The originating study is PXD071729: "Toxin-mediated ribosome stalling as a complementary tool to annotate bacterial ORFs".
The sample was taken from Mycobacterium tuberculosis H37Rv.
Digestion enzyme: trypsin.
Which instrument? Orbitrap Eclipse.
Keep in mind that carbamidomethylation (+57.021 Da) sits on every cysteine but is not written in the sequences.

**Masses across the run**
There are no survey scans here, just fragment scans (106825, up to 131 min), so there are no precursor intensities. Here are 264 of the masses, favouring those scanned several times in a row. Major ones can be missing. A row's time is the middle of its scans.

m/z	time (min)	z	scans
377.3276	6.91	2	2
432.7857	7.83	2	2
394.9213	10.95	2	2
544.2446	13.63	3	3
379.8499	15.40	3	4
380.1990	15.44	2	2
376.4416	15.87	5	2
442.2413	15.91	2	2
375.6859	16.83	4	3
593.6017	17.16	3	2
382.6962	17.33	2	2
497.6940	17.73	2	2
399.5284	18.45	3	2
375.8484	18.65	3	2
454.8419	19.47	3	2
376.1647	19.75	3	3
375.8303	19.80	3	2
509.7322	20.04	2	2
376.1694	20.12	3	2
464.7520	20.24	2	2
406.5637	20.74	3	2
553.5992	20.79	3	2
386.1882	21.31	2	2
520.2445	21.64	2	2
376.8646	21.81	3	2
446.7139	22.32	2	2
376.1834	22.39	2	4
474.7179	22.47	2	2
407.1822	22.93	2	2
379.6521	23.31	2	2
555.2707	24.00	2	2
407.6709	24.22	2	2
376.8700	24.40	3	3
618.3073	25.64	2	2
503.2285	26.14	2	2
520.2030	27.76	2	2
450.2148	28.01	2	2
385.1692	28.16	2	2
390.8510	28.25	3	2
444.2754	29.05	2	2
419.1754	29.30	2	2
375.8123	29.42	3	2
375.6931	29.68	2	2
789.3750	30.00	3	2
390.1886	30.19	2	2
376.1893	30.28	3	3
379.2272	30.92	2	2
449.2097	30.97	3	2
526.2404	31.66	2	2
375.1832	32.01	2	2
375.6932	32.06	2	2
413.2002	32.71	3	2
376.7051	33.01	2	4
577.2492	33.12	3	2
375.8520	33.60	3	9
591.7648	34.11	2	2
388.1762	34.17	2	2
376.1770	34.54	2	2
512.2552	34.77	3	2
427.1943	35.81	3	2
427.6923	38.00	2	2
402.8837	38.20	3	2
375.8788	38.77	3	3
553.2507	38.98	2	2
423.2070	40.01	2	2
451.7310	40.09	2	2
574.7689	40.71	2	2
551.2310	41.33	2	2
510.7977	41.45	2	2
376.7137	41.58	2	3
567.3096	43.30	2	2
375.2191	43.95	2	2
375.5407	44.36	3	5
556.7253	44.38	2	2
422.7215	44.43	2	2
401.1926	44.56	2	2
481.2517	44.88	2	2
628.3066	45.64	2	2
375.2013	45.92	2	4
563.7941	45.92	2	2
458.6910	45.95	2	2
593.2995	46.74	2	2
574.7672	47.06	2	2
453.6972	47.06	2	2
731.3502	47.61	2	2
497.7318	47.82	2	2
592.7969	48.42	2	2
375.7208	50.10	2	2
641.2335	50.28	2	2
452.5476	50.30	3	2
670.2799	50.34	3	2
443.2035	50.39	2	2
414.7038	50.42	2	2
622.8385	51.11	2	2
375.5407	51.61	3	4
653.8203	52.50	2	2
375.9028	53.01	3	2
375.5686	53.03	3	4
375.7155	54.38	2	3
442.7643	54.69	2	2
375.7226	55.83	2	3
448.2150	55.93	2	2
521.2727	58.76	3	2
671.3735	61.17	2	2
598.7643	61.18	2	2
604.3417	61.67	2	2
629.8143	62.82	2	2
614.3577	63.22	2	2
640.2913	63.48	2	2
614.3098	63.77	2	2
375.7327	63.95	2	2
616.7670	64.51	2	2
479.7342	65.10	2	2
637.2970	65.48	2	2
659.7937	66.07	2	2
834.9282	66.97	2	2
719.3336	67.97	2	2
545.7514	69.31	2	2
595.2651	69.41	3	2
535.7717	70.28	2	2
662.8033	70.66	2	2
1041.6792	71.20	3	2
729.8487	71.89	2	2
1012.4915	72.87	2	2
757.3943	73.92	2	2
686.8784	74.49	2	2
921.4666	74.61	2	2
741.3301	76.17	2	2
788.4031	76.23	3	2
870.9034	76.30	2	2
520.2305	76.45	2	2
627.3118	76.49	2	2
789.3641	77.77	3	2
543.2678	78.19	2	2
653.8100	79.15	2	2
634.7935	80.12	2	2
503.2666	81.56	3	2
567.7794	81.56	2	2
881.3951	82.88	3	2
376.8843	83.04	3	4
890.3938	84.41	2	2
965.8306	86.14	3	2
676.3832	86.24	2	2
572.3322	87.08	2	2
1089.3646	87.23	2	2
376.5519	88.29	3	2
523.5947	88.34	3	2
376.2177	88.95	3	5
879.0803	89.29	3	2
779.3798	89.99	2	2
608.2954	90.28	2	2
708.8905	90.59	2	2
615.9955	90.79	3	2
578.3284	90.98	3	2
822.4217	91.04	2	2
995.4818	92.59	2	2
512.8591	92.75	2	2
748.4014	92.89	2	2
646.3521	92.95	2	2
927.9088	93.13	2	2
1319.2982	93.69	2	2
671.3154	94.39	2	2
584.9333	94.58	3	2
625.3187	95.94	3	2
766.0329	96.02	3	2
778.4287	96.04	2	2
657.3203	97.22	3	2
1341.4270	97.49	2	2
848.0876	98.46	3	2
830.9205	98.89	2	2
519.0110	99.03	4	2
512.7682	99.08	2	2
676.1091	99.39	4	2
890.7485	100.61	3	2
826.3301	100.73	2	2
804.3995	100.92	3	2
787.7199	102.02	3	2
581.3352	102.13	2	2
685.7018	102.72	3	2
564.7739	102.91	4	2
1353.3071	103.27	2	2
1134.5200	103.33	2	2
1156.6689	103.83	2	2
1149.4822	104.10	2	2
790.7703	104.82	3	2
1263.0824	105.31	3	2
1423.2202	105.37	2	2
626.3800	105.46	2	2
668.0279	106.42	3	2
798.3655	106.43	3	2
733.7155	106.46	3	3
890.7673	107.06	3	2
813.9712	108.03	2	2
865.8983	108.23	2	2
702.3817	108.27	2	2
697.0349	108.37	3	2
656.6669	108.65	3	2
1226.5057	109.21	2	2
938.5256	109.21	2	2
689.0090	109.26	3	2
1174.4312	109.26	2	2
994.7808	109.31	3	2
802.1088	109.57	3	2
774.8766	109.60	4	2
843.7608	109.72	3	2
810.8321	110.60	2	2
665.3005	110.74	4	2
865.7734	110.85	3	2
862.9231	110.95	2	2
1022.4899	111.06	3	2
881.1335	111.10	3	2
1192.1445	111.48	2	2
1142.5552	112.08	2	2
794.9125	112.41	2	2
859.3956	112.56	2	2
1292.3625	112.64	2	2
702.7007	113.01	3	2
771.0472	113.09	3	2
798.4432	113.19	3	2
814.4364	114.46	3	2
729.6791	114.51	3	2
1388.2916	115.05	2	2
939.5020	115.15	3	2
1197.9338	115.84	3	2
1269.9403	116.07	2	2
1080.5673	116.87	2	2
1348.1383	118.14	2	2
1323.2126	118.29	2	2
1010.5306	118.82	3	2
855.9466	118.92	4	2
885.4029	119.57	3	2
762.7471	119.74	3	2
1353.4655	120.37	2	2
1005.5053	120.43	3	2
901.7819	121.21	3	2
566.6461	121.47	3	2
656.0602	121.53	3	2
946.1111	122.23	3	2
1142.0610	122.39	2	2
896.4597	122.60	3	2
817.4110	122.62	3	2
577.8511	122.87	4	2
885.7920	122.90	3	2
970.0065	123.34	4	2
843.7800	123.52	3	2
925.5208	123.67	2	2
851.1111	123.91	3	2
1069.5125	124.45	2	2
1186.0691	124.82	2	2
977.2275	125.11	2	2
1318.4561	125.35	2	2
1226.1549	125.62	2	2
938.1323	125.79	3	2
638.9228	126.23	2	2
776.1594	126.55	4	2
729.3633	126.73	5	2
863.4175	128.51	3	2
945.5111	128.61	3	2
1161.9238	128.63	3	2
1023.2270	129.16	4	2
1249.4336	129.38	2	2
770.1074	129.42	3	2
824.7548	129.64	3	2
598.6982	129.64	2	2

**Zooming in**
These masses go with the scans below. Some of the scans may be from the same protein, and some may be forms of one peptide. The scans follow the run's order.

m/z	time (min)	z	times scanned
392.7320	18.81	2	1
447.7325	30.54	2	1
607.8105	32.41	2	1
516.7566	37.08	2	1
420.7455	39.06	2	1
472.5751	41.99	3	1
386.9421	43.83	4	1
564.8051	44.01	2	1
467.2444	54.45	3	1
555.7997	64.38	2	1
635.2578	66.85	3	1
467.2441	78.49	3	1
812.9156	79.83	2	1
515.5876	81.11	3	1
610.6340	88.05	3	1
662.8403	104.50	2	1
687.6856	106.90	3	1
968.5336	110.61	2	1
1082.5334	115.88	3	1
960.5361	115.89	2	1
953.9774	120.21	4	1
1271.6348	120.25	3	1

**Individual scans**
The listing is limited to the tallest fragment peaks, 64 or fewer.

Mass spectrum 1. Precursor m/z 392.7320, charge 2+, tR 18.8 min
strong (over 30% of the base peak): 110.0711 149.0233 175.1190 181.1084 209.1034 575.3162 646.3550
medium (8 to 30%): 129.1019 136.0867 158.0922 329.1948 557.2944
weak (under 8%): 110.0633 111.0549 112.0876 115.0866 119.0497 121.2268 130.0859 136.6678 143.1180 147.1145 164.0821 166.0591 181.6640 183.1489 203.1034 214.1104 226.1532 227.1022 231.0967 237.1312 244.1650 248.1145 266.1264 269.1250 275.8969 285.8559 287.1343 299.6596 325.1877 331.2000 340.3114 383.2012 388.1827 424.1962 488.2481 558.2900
Fragment annotation:
ion	m/z
y1	147.1145
y2	244.1650
y3	331.2000
y5	557.2944
y1-H2O	129.1019
y1-NH3	130.0859
y2-H2O	226.1532
Interpretation: KVPESPK
Confidence in the match: 0.90
Other candidates: none

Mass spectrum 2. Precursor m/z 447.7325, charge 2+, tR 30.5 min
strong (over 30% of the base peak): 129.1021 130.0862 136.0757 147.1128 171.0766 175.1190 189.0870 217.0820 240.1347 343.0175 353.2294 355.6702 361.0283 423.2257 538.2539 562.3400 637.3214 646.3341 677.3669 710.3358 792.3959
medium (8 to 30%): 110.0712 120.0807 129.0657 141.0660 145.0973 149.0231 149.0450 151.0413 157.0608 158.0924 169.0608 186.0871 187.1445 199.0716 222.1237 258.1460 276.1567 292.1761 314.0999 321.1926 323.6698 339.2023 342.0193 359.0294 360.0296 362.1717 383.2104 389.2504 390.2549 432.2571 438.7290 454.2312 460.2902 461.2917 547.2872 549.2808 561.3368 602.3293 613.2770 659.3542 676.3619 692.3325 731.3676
Fragment annotation:
ion	m/z
y1	147.1128
y2	276.1567
y3	423.2257
y4	538.2539
y5	637.3214
y6²⁺	383.2104
b2	258.1460
y1-H2O	129.1021
y1-NH3	130.0862
b2-H2O	240.1347
b3-H2O	339.2023
b4-H2O	454.2312
parent-H2O²⁺	438.7290
int(VDF)	362.1717
imm F	120.0807
Interpretation: EKVDFEK
Confidence in the match: 0.99
Other candidates: none

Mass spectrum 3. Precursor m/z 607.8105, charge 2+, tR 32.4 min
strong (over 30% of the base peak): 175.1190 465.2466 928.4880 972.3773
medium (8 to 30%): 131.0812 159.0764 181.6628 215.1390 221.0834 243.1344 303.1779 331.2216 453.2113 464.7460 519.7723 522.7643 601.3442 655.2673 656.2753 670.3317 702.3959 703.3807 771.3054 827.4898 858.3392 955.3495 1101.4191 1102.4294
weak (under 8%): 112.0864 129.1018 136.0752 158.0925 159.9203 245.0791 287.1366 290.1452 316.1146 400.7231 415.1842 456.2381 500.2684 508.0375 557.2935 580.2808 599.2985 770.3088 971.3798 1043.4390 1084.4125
Fragment annotation:
ion	m/z
y1	175.1190
y3	303.1779
y6	601.3442
y7	702.3959
y9	928.4880
y9²⁺	464.7460
b2	159.0764
b3	287.1366
y1-NH3	158.0925
y9-NH3²⁺	456.2381
y10-H2O²⁺	519.7723
a2	131.0812
parent-NH3²⁺	599.2985
imm R-NH3	112.0864
Interpretation: SAQPETGQIAGR
Confidence in the match: 0.99
Other candidates: none

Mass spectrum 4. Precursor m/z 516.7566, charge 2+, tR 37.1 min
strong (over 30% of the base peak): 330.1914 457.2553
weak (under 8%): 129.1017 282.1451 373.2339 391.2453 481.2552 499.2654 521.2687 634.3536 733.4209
Fragment annotation: nothing assigned
Interpretation: IAFTAGHCR
Confidence in the match: 0.60
Other candidates: none

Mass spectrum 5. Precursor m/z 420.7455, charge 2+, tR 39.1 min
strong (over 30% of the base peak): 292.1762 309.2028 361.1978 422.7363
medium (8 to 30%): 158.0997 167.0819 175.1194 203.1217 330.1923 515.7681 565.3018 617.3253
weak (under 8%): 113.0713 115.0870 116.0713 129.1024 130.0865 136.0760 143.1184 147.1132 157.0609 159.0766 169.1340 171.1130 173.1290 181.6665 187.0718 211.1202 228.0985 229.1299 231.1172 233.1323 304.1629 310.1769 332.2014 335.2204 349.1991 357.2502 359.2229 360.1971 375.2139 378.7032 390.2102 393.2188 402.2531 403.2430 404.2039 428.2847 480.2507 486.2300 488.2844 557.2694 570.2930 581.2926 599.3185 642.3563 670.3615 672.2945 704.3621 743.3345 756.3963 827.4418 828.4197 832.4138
Fragment annotation: nothing assigned
Interpretation: unknown

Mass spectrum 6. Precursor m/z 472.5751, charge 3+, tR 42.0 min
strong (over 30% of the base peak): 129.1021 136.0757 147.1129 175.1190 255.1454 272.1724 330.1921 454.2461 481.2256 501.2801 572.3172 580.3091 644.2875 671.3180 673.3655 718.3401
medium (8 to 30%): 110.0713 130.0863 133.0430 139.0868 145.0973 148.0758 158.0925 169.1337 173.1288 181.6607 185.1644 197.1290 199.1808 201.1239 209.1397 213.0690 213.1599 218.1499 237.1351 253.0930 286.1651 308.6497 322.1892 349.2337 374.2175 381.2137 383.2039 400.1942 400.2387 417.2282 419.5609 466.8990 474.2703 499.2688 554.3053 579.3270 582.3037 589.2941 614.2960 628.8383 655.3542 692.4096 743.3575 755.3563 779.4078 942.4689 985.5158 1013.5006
Fragment annotation:
ion	m/z
y1	175.1190
y2	272.1724
y4	501.2801
y5	572.3172
y6	673.3655
b4	481.2256
b5	644.2875
b6	743.3575
y1-NH3	158.0925
y2-NH3	255.1454
y3-NH3	383.2039
y5-H2O	554.3053
y6-H2O	655.3542
b4-CH4SO	417.2282
parent-NH3³⁺	466.8990
int(HVYV)	499.2688
imm H	110.0713
imm Y	136.0757
Interpretation: M[Oxidation]PHVYVTATQPR
Confidence in the match: 0.99
Other candidates: none

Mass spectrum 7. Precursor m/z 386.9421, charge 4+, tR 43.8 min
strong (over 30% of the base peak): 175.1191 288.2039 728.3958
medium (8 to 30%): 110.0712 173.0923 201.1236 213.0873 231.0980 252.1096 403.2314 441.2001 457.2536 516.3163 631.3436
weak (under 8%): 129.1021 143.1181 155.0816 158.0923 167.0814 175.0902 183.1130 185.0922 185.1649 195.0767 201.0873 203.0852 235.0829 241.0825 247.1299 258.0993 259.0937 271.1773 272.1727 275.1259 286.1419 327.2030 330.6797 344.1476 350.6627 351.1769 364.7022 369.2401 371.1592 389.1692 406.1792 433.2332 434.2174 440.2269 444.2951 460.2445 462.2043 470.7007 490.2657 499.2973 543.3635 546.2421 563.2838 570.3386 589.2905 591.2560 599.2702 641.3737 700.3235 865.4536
Fragment annotation:
ion	m/z
y1	175.1191
y2	288.2039
y3	403.2314
y4	516.3163
y5	631.3436
y6	728.3958
y6²⁺	364.7022
y7	865.4536
y7²⁺	433.2332
b2	201.0873
y1-NH3	158.0923
y2-NH3	271.1773
a2	173.0923
int(PD-CO)	185.0922
int(PD)	213.0873
int(EE-CO)	231.0980
int(EE-H2O)	241.0825
int(HH-CO)	247.1299
int(NH)	252.1096
int(EE)	259.0937
int(HH)	275.1259
int(DID)	344.1476
int(VNH)	351.1769
int(NHH)	389.1692
int(PDID)	441.2001
imm H	110.0712
Interpretation: AEEVNHHPDIDIR
Confidence in the match: 0.99
Other candidates: none

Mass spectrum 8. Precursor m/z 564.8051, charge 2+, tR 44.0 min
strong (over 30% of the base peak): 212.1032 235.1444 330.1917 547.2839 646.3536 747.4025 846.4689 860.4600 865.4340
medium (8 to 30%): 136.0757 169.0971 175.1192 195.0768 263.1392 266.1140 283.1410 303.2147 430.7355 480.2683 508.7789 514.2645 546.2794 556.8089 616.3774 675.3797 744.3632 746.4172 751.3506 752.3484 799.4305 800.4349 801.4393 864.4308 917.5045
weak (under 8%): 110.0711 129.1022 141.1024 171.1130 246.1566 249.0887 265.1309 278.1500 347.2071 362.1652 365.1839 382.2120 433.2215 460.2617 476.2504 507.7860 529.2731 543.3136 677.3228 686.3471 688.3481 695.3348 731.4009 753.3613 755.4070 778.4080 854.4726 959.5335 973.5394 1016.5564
Fragment annotation:
ion	m/z
y1	175.1192
y2	246.1566
y3	347.2071
y4	476.2504
y5	547.2839
y6	646.3536
y7	747.4025
y8	846.4689
y9	917.5045
y10²⁺	507.7860
b2	212.1032
b3	283.1410
b4	382.2120
y5-H2O	529.2731
b2-NH3	195.0768
b3-H2O	265.1309
b3-NH3	266.1140
b4-NH3	365.1839
int(PA-CO)	141.1024
int(PA)	169.0971
Interpretation: NPAVTVAETAR
Confidence in the match: 0.99
Other candidates: none
Further peaks fit a co-eluting peptide: IGVNAGSLDKR, 2+, precursor 565.32. Ions: b2 171.1130, y2 303.2147, y6 675.3797, y7 746.4172, y8 860.4600, y9 959.5335, y10 1016.5564

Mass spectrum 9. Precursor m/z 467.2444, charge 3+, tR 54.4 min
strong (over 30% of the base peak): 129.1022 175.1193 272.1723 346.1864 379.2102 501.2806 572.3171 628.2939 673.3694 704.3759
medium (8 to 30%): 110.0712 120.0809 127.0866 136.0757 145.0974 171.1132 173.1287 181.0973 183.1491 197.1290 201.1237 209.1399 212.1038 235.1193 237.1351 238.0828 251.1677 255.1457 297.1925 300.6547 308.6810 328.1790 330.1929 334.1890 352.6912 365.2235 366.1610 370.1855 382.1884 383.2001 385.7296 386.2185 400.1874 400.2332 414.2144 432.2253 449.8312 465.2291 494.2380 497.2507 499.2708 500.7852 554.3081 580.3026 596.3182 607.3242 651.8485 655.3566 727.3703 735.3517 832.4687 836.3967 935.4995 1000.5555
Against scan 6, this peptide measures about 15.99 Da lighter. Recurring here: that scan's y1, y2, y4, y5 and y6. Moved by the same mass: that scan's b4 to 465.2291, b5 to 628.2939, b6 to 727.3703.
Fragment annotation:
ion	m/z
y1	175.1193
y2	272.1723
y3	400.2332
y4	501.2806
y5	572.3171
y6	673.3694
y8	935.4995
b3	366.1610
b4	465.2291
b5	628.2939
b6	727.3703
y2-NH3	255.1457
y5-H2O	554.3081
y6-H2O	655.3566
y6-H2O²⁺	328.1790
int(PHV)	334.1890
int(PHVY)	497.2507
int(HVYV)	499.2708
int(PHVYV)	596.3182
imm H	110.0712
imm Y	136.0757
Interpretation: MPHVYVTATQPR
Confidence in the match: 0.99
Other candidates: none
Further peaks fit a co-eluting peptide: PTSNPAKPLDGFR, 3+, precursor 467.25. Ions: y3 379.2102, b4 400.1874, y4 494.2380, y5 607.3242, y6 704.3759, y7 832.4687, y9 1000.5555

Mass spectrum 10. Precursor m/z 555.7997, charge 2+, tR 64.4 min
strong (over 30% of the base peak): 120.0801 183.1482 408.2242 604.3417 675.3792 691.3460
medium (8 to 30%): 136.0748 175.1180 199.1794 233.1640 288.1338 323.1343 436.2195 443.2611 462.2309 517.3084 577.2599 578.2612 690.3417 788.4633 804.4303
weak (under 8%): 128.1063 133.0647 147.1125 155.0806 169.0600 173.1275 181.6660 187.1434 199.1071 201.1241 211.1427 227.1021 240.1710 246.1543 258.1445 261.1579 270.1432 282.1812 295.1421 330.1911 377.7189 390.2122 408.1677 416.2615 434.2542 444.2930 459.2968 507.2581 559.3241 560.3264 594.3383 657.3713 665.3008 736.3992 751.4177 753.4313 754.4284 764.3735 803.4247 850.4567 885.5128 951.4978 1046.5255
Fragment annotation:
ion	m/z
y1	175.1180
y2	246.1543
y4	416.2615
y5	517.3084
y6	604.3417
y7	675.3792
y8	788.4633
y9	885.5128
y9²⁺	443.2611
b2	169.0600
b4	323.1343
b5	436.2195
b6	507.2581
y7-H2O	657.3713
y9-H2O²⁺	434.2542
b7-NH3	577.2599
a4	295.1421
a5	408.2242
int(PIA)	282.1812
Interpretation: AN[Ammonia-loss]GPIASTGLAR
Confidence in the match: 0.75
Other candidates: none

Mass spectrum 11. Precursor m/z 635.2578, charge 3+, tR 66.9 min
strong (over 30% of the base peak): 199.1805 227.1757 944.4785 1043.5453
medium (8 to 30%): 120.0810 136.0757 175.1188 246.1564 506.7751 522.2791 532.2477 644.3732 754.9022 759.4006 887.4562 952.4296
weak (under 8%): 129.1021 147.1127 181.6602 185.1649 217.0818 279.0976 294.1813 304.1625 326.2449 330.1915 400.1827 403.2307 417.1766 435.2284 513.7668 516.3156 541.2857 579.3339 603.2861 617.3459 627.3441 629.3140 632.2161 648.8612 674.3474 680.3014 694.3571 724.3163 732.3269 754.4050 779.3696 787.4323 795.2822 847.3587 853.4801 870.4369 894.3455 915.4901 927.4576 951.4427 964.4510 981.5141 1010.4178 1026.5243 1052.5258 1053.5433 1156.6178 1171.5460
Fragment annotation:
ion	m/z
y1	175.1188
y2	246.1564
y5	532.2477
y6	603.2861
y7	732.3269
y8	847.3587
y9	1010.4178
b5	632.2161
b6	795.2822
b7	894.3455
imm Y	136.0757
Interpretation: CPVCDYVYDEANGDAR
Confidence in the match: 0.90
Other candidates: none
Further peaks fit a co-eluting peptide: IIVGQDQLVER, 2+, precursor 635.36. Ions: b2 227.1757, y2 304.1625, b3 326.2449, y3 403.2307, y4 516.3156, y5 644.3732, b7 754.4050, y6 759.4006, y7 887.4562, y8 944.4785, y9 1043.5453

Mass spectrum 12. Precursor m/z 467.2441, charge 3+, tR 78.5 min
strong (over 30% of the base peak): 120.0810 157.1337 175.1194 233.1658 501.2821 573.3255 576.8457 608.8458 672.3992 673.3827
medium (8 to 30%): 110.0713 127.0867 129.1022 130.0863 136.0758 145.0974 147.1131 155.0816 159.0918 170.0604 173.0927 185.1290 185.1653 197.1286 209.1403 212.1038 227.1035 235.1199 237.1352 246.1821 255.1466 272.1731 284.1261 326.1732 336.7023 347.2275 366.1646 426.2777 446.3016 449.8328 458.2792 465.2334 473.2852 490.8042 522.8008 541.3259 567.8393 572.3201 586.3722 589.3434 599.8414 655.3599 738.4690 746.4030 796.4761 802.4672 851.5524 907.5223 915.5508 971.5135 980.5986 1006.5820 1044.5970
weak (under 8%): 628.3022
The same precursor as scan 9, but 24 min later. Shared peaks include scan 9's b3, b4, b5, y1, y2, y4 and y5.
Fragment annotation:
ion	m/z
y1	175.1194
y2	272.1731
y4	501.2821
y5	572.3201
b3	366.1646
b4	465.2334
b5	628.3022
y2-NH3	255.1466
y6-H2O	655.3599
imm H	110.0713
imm Y	136.0758
Interpretation: MPHVYVTATQPR
Confidence in the match: 0.99
Other candidates: none
Further peaks fit a co-eluting peptide: AIATEIGRPVM[Oxidation]VK, 3+, precursor 467.60. Ions: y1 147.1131, b2 185.1290, y2 246.1821, y5 589.3434, y7 802.4672, y8 915.5508, y9 1044.5970

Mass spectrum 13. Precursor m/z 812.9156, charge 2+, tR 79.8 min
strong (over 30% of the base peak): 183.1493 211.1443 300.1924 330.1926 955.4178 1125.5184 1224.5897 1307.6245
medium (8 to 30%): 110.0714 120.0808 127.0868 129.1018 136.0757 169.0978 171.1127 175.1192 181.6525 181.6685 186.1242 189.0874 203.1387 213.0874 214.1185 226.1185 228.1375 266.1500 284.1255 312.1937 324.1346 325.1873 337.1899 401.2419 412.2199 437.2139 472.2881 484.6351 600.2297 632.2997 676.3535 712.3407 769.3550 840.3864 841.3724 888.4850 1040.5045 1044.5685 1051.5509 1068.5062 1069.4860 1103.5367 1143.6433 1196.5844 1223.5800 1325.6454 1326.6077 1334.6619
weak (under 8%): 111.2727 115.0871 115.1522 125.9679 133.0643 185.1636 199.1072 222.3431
Fragment annotation:
ion	m/z
y2	203.1387
y3	300.1924
y4	401.2419
b2	189.0874
b6	632.2997
b7	769.3550
b8	840.3864
b9	955.4178
b10	1068.5062
b11	1125.5184
b12	1224.5897
b13	1325.6454
b13-H2O	1307.6245
a10	1040.5045
int(TPL)	312.1937
int(HAD)	324.1346
int(HADL)	437.2139
imm H	110.0714
Interpretation: STSEQVHADLGVTPLA
Confidence in the match: 0.99
Other candidates: none

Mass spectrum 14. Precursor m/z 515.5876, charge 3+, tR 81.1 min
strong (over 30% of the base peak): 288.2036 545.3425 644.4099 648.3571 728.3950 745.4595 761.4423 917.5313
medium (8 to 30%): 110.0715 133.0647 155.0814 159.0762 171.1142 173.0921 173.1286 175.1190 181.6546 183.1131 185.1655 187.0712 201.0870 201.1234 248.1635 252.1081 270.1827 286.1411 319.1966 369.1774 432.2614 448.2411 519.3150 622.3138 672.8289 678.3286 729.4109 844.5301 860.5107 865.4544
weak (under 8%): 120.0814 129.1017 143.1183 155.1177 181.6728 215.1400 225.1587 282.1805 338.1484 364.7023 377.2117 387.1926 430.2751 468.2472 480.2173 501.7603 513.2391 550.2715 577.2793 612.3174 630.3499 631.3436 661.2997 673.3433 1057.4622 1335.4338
Same neutral mass as scan 7, at another charge, but 37 min later. Recurring here: that scan's b2, y1, y2, y5, y6, y6²⁺ and y7.
Fragment annotation:
ion	m/z
y1	175.1190
y2	288.2036
y5	631.3436
y6	728.3950
y6²⁺	364.7023
y7	865.4544
y8²⁺	501.7603
b2	201.0870
y9-NH3²⁺	550.2715
a2	173.0921
int(EVNH)	480.2173
imm H	110.0715
Interpretation: AEEVNHHPDIDIR
Confidence in the match: 0.99
Other candidates: none
Further peaks fit a co-eluting peptide: LGVIESLATK, 2+, precursor 515.81. Ions: b2 171.1142, b3 270.1827, y3 319.1966, y5 519.3150, y6 648.3571, y7 761.4423, y8 860.5107, y9 917.5313

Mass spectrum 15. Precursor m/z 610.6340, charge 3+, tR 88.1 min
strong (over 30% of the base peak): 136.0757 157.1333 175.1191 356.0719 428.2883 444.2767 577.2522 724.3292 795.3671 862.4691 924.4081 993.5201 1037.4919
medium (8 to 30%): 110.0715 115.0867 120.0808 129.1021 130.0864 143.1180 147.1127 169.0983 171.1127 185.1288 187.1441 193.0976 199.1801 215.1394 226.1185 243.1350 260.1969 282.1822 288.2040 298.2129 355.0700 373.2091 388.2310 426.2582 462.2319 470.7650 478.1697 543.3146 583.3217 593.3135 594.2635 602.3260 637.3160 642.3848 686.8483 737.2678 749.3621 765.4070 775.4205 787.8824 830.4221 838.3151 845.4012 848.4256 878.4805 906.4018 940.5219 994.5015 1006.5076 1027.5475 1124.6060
Fragment annotation:
ion	m/z
y1	147.1127
y2	260.1969
y4	428.2883
y5	543.3146
y6	642.3848
y8	862.4691
b5	594.2635
y1-H2O	129.1021
y1-NH3	130.0864
b4-NH3	478.1697
b6-NH3	737.2678
b7-NH3	838.3151
int(PAL)	282.1822
imm H	110.0715
imm Y	136.0757
Interpretation: QDNHVCTLGYVDPALK
Confidence in the match: 0.90
Other candidates: none
Further peaks fit a co-eluting peptide: ALLEAFDESAR, 2+, precursor 611.31. Ions: y1 175.1191, b2 185.1288, b3 298.2129, y4 462.2319, y6 724.3292, y7 795.3671, y8 924.4081, y9 1037.4919

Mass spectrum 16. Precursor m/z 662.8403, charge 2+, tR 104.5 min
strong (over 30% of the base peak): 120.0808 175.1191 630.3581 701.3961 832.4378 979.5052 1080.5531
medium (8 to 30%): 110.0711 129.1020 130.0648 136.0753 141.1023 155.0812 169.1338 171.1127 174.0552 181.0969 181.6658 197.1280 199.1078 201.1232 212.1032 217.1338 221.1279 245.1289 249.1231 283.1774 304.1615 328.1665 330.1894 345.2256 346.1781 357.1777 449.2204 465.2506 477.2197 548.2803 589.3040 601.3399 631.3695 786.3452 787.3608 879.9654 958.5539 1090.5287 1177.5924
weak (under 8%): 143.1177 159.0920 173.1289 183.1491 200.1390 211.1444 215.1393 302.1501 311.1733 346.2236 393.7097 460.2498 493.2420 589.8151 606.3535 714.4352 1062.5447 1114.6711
Fragment annotation:
ion	m/z
y1	175.1191
y3	345.2256
y4	460.2498
y6	630.3581
y7	701.3961
y8	832.4378
y9	979.5052
y10	1080.5531
y11²⁺	589.3040
b2	245.1289
b3	346.1781
b4	493.2420
y10-H2O	1062.5447
b3-H2O	328.1665
a2	217.1338
a4	465.2506
int(GI-CO)	143.1177
int(GI)	171.1127
int(PT-H2O)	181.0969
int(PT)	199.1078
int(TF-CO)	221.1279
int(TF)	249.1231
int(AGID)	357.1777
int(PTFM)	477.2197
imm F	120.0808
Interpretation: FPTFMAGIDAVR
Confidence in the match: 0.99
Other candidates: none

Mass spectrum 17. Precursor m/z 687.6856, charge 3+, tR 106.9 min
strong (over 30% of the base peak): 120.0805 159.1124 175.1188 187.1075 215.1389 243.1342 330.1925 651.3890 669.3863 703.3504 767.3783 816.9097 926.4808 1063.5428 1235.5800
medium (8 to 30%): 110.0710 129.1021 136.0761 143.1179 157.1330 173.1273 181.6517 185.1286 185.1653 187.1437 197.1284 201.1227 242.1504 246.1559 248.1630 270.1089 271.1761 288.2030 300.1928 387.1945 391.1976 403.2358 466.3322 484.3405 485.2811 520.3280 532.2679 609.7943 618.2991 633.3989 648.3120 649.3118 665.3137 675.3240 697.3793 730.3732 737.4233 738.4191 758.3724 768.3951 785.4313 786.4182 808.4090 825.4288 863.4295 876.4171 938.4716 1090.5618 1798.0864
Fragment annotation:
ion	m/z
y1	175.1188
y3	403.2358
y5	697.3793
y6	825.4288
y7	926.4808
y8	1063.5428
y8²⁺	532.2679
y10	1235.5800
y10²⁺	618.2991
y12²⁺	703.3504
y14²⁺	767.3783
y15²⁺	816.9097
b2	187.1075
b3	300.1928
y6-NH3	808.4090
y14-H2O²⁺	758.3724
a2	159.1124
int(LE-CO)	215.1389
int(AGI)	242.1504
int(LE)	243.1342
imm H	110.0710
imm F	120.0805
Interpretation: SVLEVGAGIGDHTQFFLDR
Confidence in the match: 0.99
Other candidates: none

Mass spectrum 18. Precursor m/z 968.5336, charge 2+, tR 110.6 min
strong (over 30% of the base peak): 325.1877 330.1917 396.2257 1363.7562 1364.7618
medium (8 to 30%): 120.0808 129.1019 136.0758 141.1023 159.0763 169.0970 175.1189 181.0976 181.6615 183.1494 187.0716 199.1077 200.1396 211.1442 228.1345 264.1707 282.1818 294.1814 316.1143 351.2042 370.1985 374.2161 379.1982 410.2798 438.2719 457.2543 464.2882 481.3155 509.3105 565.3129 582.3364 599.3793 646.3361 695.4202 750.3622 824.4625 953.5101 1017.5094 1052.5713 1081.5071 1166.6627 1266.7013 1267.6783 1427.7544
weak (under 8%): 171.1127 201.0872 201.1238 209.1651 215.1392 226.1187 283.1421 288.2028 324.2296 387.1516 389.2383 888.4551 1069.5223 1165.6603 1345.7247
Fragment annotation:
ion	m/z
y1	175.1189
y5	646.3361
y7	888.4551
y8	1017.5094
y12	1427.7544
b2	169.0970
b3	282.1818
b4	396.2257
b5	509.3105
y5-CH4SO	582.3364
y6-CH4SO	695.4202
y7-CH4SO	824.4625
y8-CH4SO	953.5101
y9-CH4SO	1052.5713
y10-CH4SO	1165.6603
y11-CH4SO	1266.7013
y12-CH4SO	1363.7562
b3-H2O	264.1707
b4-NH3	379.1982
a2	141.1023
a5	481.3155
y10-CH4SO iso1	1166.6627
y12-CH4SO iso1	1364.7618
Interpretation: APLNLPTLVEELPM[Oxidation]VQR
Confidence in the match: 0.99
Other candidates: none

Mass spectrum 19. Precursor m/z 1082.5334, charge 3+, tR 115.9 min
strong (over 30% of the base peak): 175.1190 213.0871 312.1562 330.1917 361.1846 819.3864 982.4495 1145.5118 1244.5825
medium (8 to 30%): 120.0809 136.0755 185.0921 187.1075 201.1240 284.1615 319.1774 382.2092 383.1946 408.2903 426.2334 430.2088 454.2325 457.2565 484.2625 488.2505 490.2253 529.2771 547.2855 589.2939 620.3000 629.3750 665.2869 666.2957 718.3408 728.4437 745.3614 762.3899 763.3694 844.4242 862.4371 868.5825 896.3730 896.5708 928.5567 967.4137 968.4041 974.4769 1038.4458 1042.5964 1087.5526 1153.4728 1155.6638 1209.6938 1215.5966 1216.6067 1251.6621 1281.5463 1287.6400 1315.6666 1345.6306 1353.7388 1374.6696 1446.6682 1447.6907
Fragment annotation:
ion	m/z
y1	175.1190
y3	361.1846
y4	490.2253
y5	589.2939
y6	718.3408
y7	819.3864
y8	982.4495
y9	1145.5118
y10	1244.5825
y11	1345.6306
y12	1446.6682
y15²⁺	844.4242
b6	547.2855
b8	763.3694
b9	862.4371
b5-H2O	430.2088
b6-H2O	529.2771
b8-H2O	745.3614
b13-H2O	1215.5966
b13-NH3	1216.6067
int(PD-CO)	185.0921
int(TV)	201.1240
int(PD)	213.0871
int(PDV)	312.1562
int(PDVA)	383.1946
int(PDVAA)	454.2325
imm F	120.0809
imm Y	136.0755
Interpretation: AAGFTVTDVGNLSLPDVAATTVYYTEVEGER
Confidence in the match: 0.99
Other candidates: none
Further peaks fit a co-eluting peptide: DVADHQTEAADQIASYDDM[Oxidation]LNSLVQAALAR, 3+, precursor 1083.18. Ions: y6 629.3750, y7 728.4437, b8 896.3730, y9 928.5567, b9 967.4137, b10 1038.4458, y10 1042.5964, b11 1153.4728

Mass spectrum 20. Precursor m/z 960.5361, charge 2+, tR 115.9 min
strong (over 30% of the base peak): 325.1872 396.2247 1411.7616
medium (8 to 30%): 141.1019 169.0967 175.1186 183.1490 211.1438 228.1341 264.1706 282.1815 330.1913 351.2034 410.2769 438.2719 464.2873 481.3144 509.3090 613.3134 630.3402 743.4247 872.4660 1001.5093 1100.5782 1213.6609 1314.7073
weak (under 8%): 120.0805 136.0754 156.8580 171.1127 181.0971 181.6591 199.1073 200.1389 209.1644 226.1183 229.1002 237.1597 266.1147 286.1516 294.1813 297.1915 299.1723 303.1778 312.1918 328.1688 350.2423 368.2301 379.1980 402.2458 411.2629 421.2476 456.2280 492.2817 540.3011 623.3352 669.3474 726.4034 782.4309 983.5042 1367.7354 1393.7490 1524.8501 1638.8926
Against scan 18, the neutral mass is about 15.99 Da lighter. Recurring here: that scan's b2, b3, b4, b5 and y1. Moved by the same mass: that scan's y5 to 630.3402, y7 to 872.4660, y8 to 1001.5093, y12 to 1411.7616.
Fragment annotation:
ion	m/z
y1	175.1186
y2	303.1778
y3	402.2458
y5	630.3402
y6	743.4247
y7	872.4660
y8	1001.5093
y9	1100.5782
y10	1213.6609
y11	1314.7073
y12	1411.7616
y13	1524.8501
y14	1638.8926
b2	169.0967
b3	282.1815
b4	396.2247
b5	509.3090
y2-NH3	286.1516
y5-NH3	613.3134
y6-NH3	726.4034
y8-H2O	983.5042
y12-H2O	1393.7490
b3-H2O	264.1706
b4-NH3	379.1980
b5-NH3	492.2817
a2	141.1019
a4	368.2301
a5	481.3144
int(PT-CO)	171.1127
int(PT-H2O)	181.0971
int(PL-CO)	183.1490
int(PT)	199.1073
int(LN-CO)	200.1389
int(PL)	211.1438
int(LN)	228.1341
int(PM)	229.1002
int(LPT-H2O)	294.1813
int(LPT)	312.1918
int(PLN)	325.1872
int(PMV)	328.1688
int(PTLV)	411.2629
int(PLNL)	438.2719
int(PMVQ)	456.2280
int(PTLVE)	540.3011
int(PTLVEE)	669.3474
Interpretation: APLNLPTLVEELPMVQR
Confidence in the match: 0.99
Other candidates: none

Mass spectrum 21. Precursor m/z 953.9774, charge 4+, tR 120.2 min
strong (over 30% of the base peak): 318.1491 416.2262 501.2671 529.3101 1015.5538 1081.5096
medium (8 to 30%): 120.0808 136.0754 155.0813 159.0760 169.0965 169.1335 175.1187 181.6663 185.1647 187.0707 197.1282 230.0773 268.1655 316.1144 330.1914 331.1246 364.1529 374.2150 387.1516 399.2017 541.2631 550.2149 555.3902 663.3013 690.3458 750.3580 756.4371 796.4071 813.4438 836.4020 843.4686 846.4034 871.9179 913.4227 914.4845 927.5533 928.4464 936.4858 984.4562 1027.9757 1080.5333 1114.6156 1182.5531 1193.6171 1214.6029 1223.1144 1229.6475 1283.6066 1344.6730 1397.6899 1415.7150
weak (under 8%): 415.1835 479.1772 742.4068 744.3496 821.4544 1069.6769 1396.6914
Fragment annotation:
ion	m/z
y1	175.1187
y4	416.2262
y5	529.3101
y7	756.4371
y8	843.4686
y10	1015.5538
y11	1114.6156
y12	1229.6475
y13	1344.6730
y14	1415.7150
b2	230.0773
b3	331.1246
y4-NH3	399.2017
y14-H2O	1397.6899
y23-NH3²⁺	1193.6171
b17-H2O²⁺	846.4034
b20-H2O²⁺	1027.9757
int(YEA)	364.1529
int(LADD)	415.1835
int(ADYE)	479.1772
imm Y	136.0754
Interpretation: DNTPSGSTVATHELIADYEAIVLADDVTASNILPSGR
Confidence in the match: 0.90
Other candidates: none

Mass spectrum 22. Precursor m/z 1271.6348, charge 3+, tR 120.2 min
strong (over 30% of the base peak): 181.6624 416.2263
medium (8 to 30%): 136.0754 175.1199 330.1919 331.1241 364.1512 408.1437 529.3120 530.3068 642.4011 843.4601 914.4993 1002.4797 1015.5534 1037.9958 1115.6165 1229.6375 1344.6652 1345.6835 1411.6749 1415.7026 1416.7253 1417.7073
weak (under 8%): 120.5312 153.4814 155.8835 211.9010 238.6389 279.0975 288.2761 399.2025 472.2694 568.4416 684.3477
The same neutral mass as scan 21, at another charge and at about the same time. The peaks in common include scan 21's y1, y4, y5, y8, y10, y12, y13 and y14.
Fragment annotation:
ion	m/z
y1	175.1199
y4	416.2263
y5	529.3120
y6	642.4011
y8	843.4601
y9	914.4993
y10	1015.5534
y12	1229.6375
y13	1344.6652
y14	1415.7026
b3	331.1241
y4-NH3	399.2025
int(DY)	279.0975
int(YEA)	364.1512
imm Y	136.0754
Interpretation: DNTPSGSTVATHELIADYEAIVLADDVTASNILPSGR
Confidence in the match: 0.90
Other candidates: none

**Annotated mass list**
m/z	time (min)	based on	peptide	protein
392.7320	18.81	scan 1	KVPESPK	Probable PhiRv1 phage protein (O06612)
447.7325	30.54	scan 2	EKVDFEK	rubA
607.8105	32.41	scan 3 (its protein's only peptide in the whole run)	SAQPETGQIAGR	pgsA3 (rests on one peptide)
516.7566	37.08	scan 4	IAFTAGHCR (uncertain)	Rv1815 (or a close relative), if the peptide is right
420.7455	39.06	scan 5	unassigned	-
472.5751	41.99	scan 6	M[Oxidation]PHVYVTATQPR	Methyltransferase type 12 domain-containing protein (I6X5U4)
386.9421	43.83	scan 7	AEEVNHHPDIDIR	Rv1159A
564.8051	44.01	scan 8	NPAVTVAETAR	Probable PhiRv1 phage protein (O06612)
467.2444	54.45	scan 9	MPHVYVTATQPR	Methyltransferase type 12 domain-containing protein (I6X5U4)
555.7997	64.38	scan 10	AN[Ammonia-loss]GPIASTGLAR (uncertain)	Methyltransferase type 12 domain-containing protein (I6X5U4), if the peptide is right
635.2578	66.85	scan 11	CPVCDYVYDEANGDAR	rubA
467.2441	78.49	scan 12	MPHVYVTATQPR	Methyltransferase type 12 domain-containing protein (I6X5U4)
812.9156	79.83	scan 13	STSEQVHADLGVTPLA	Rv1815 (or a close relative)
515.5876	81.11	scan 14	AEEVNHHPDIDIR	Rv1159A
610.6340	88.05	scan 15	QDNHVCTLGYVDPALK	Rv1815 (or a close relative)
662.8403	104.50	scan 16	FPTFMAGIDAVR	Rv1159A
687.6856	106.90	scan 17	SVLEVGAGIGDHTQFFLDR	Methyltransferase type 12 domain-containing protein (I6X5U4)
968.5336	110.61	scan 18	APLNLPTLVEELPM[Oxidation]VQR	Methyltransferase type 12 domain-containing protein (I6X5U4)
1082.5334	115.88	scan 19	AAGFTVTDVGNLSLPDVAATTVYYTEVEGER	virR
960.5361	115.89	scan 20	APLNLPTLVEELPMVQR	Methyltransferase type 12 domain-containing protein (I6X5U4)
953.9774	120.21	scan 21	DNTPSGSTVATHELIADYEAIVLADDVTASNILPSGR	Rv1815 (or a close relative)
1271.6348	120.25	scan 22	DNTPSGSTVATHELIADYEAIVLADDVTASNILPSGR	Rv1815 (or a close relative)

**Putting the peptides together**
- Scans 1 and 8: 2 peptides of Probable PhiRv1 phage protein (Rv1578c, O06612). These scans cover residues 26-32 and 108-118 of its 156 residues.
- Scans 2 and 11: 2 peptides of Rubredoxin (rubA, O05894). These scans cover residues 6-21 and 46-52 of its 55 residues.
- Scans 6, 9, 12, 17, 18 and 20: 3 peptides of Methyltransferase type 12 domain-containing protein (Rv2954c, I6X5U4). These scans cover residues 42-60, 183-194 and 223-239 of its 241 residues. Scan 10 may belong here too.
- Scans 7, 14 and 16: 2 peptides of Putative pterin-4-alpha-carbinolamine dehydratase (Rv1159A, P9WI93). These scans cover residues 32-43 and 49-61 of its 94 residues.
- Scans 13, 15, 21 and 22: 3 peptides of Uncharacterized protein Rv1815 (Rv1815, P9WLR9). These scans cover residues 40-55, 85-121 and 206-221 of its 221 residues. Each could also come from a close relative. Scan 4 may belong here too.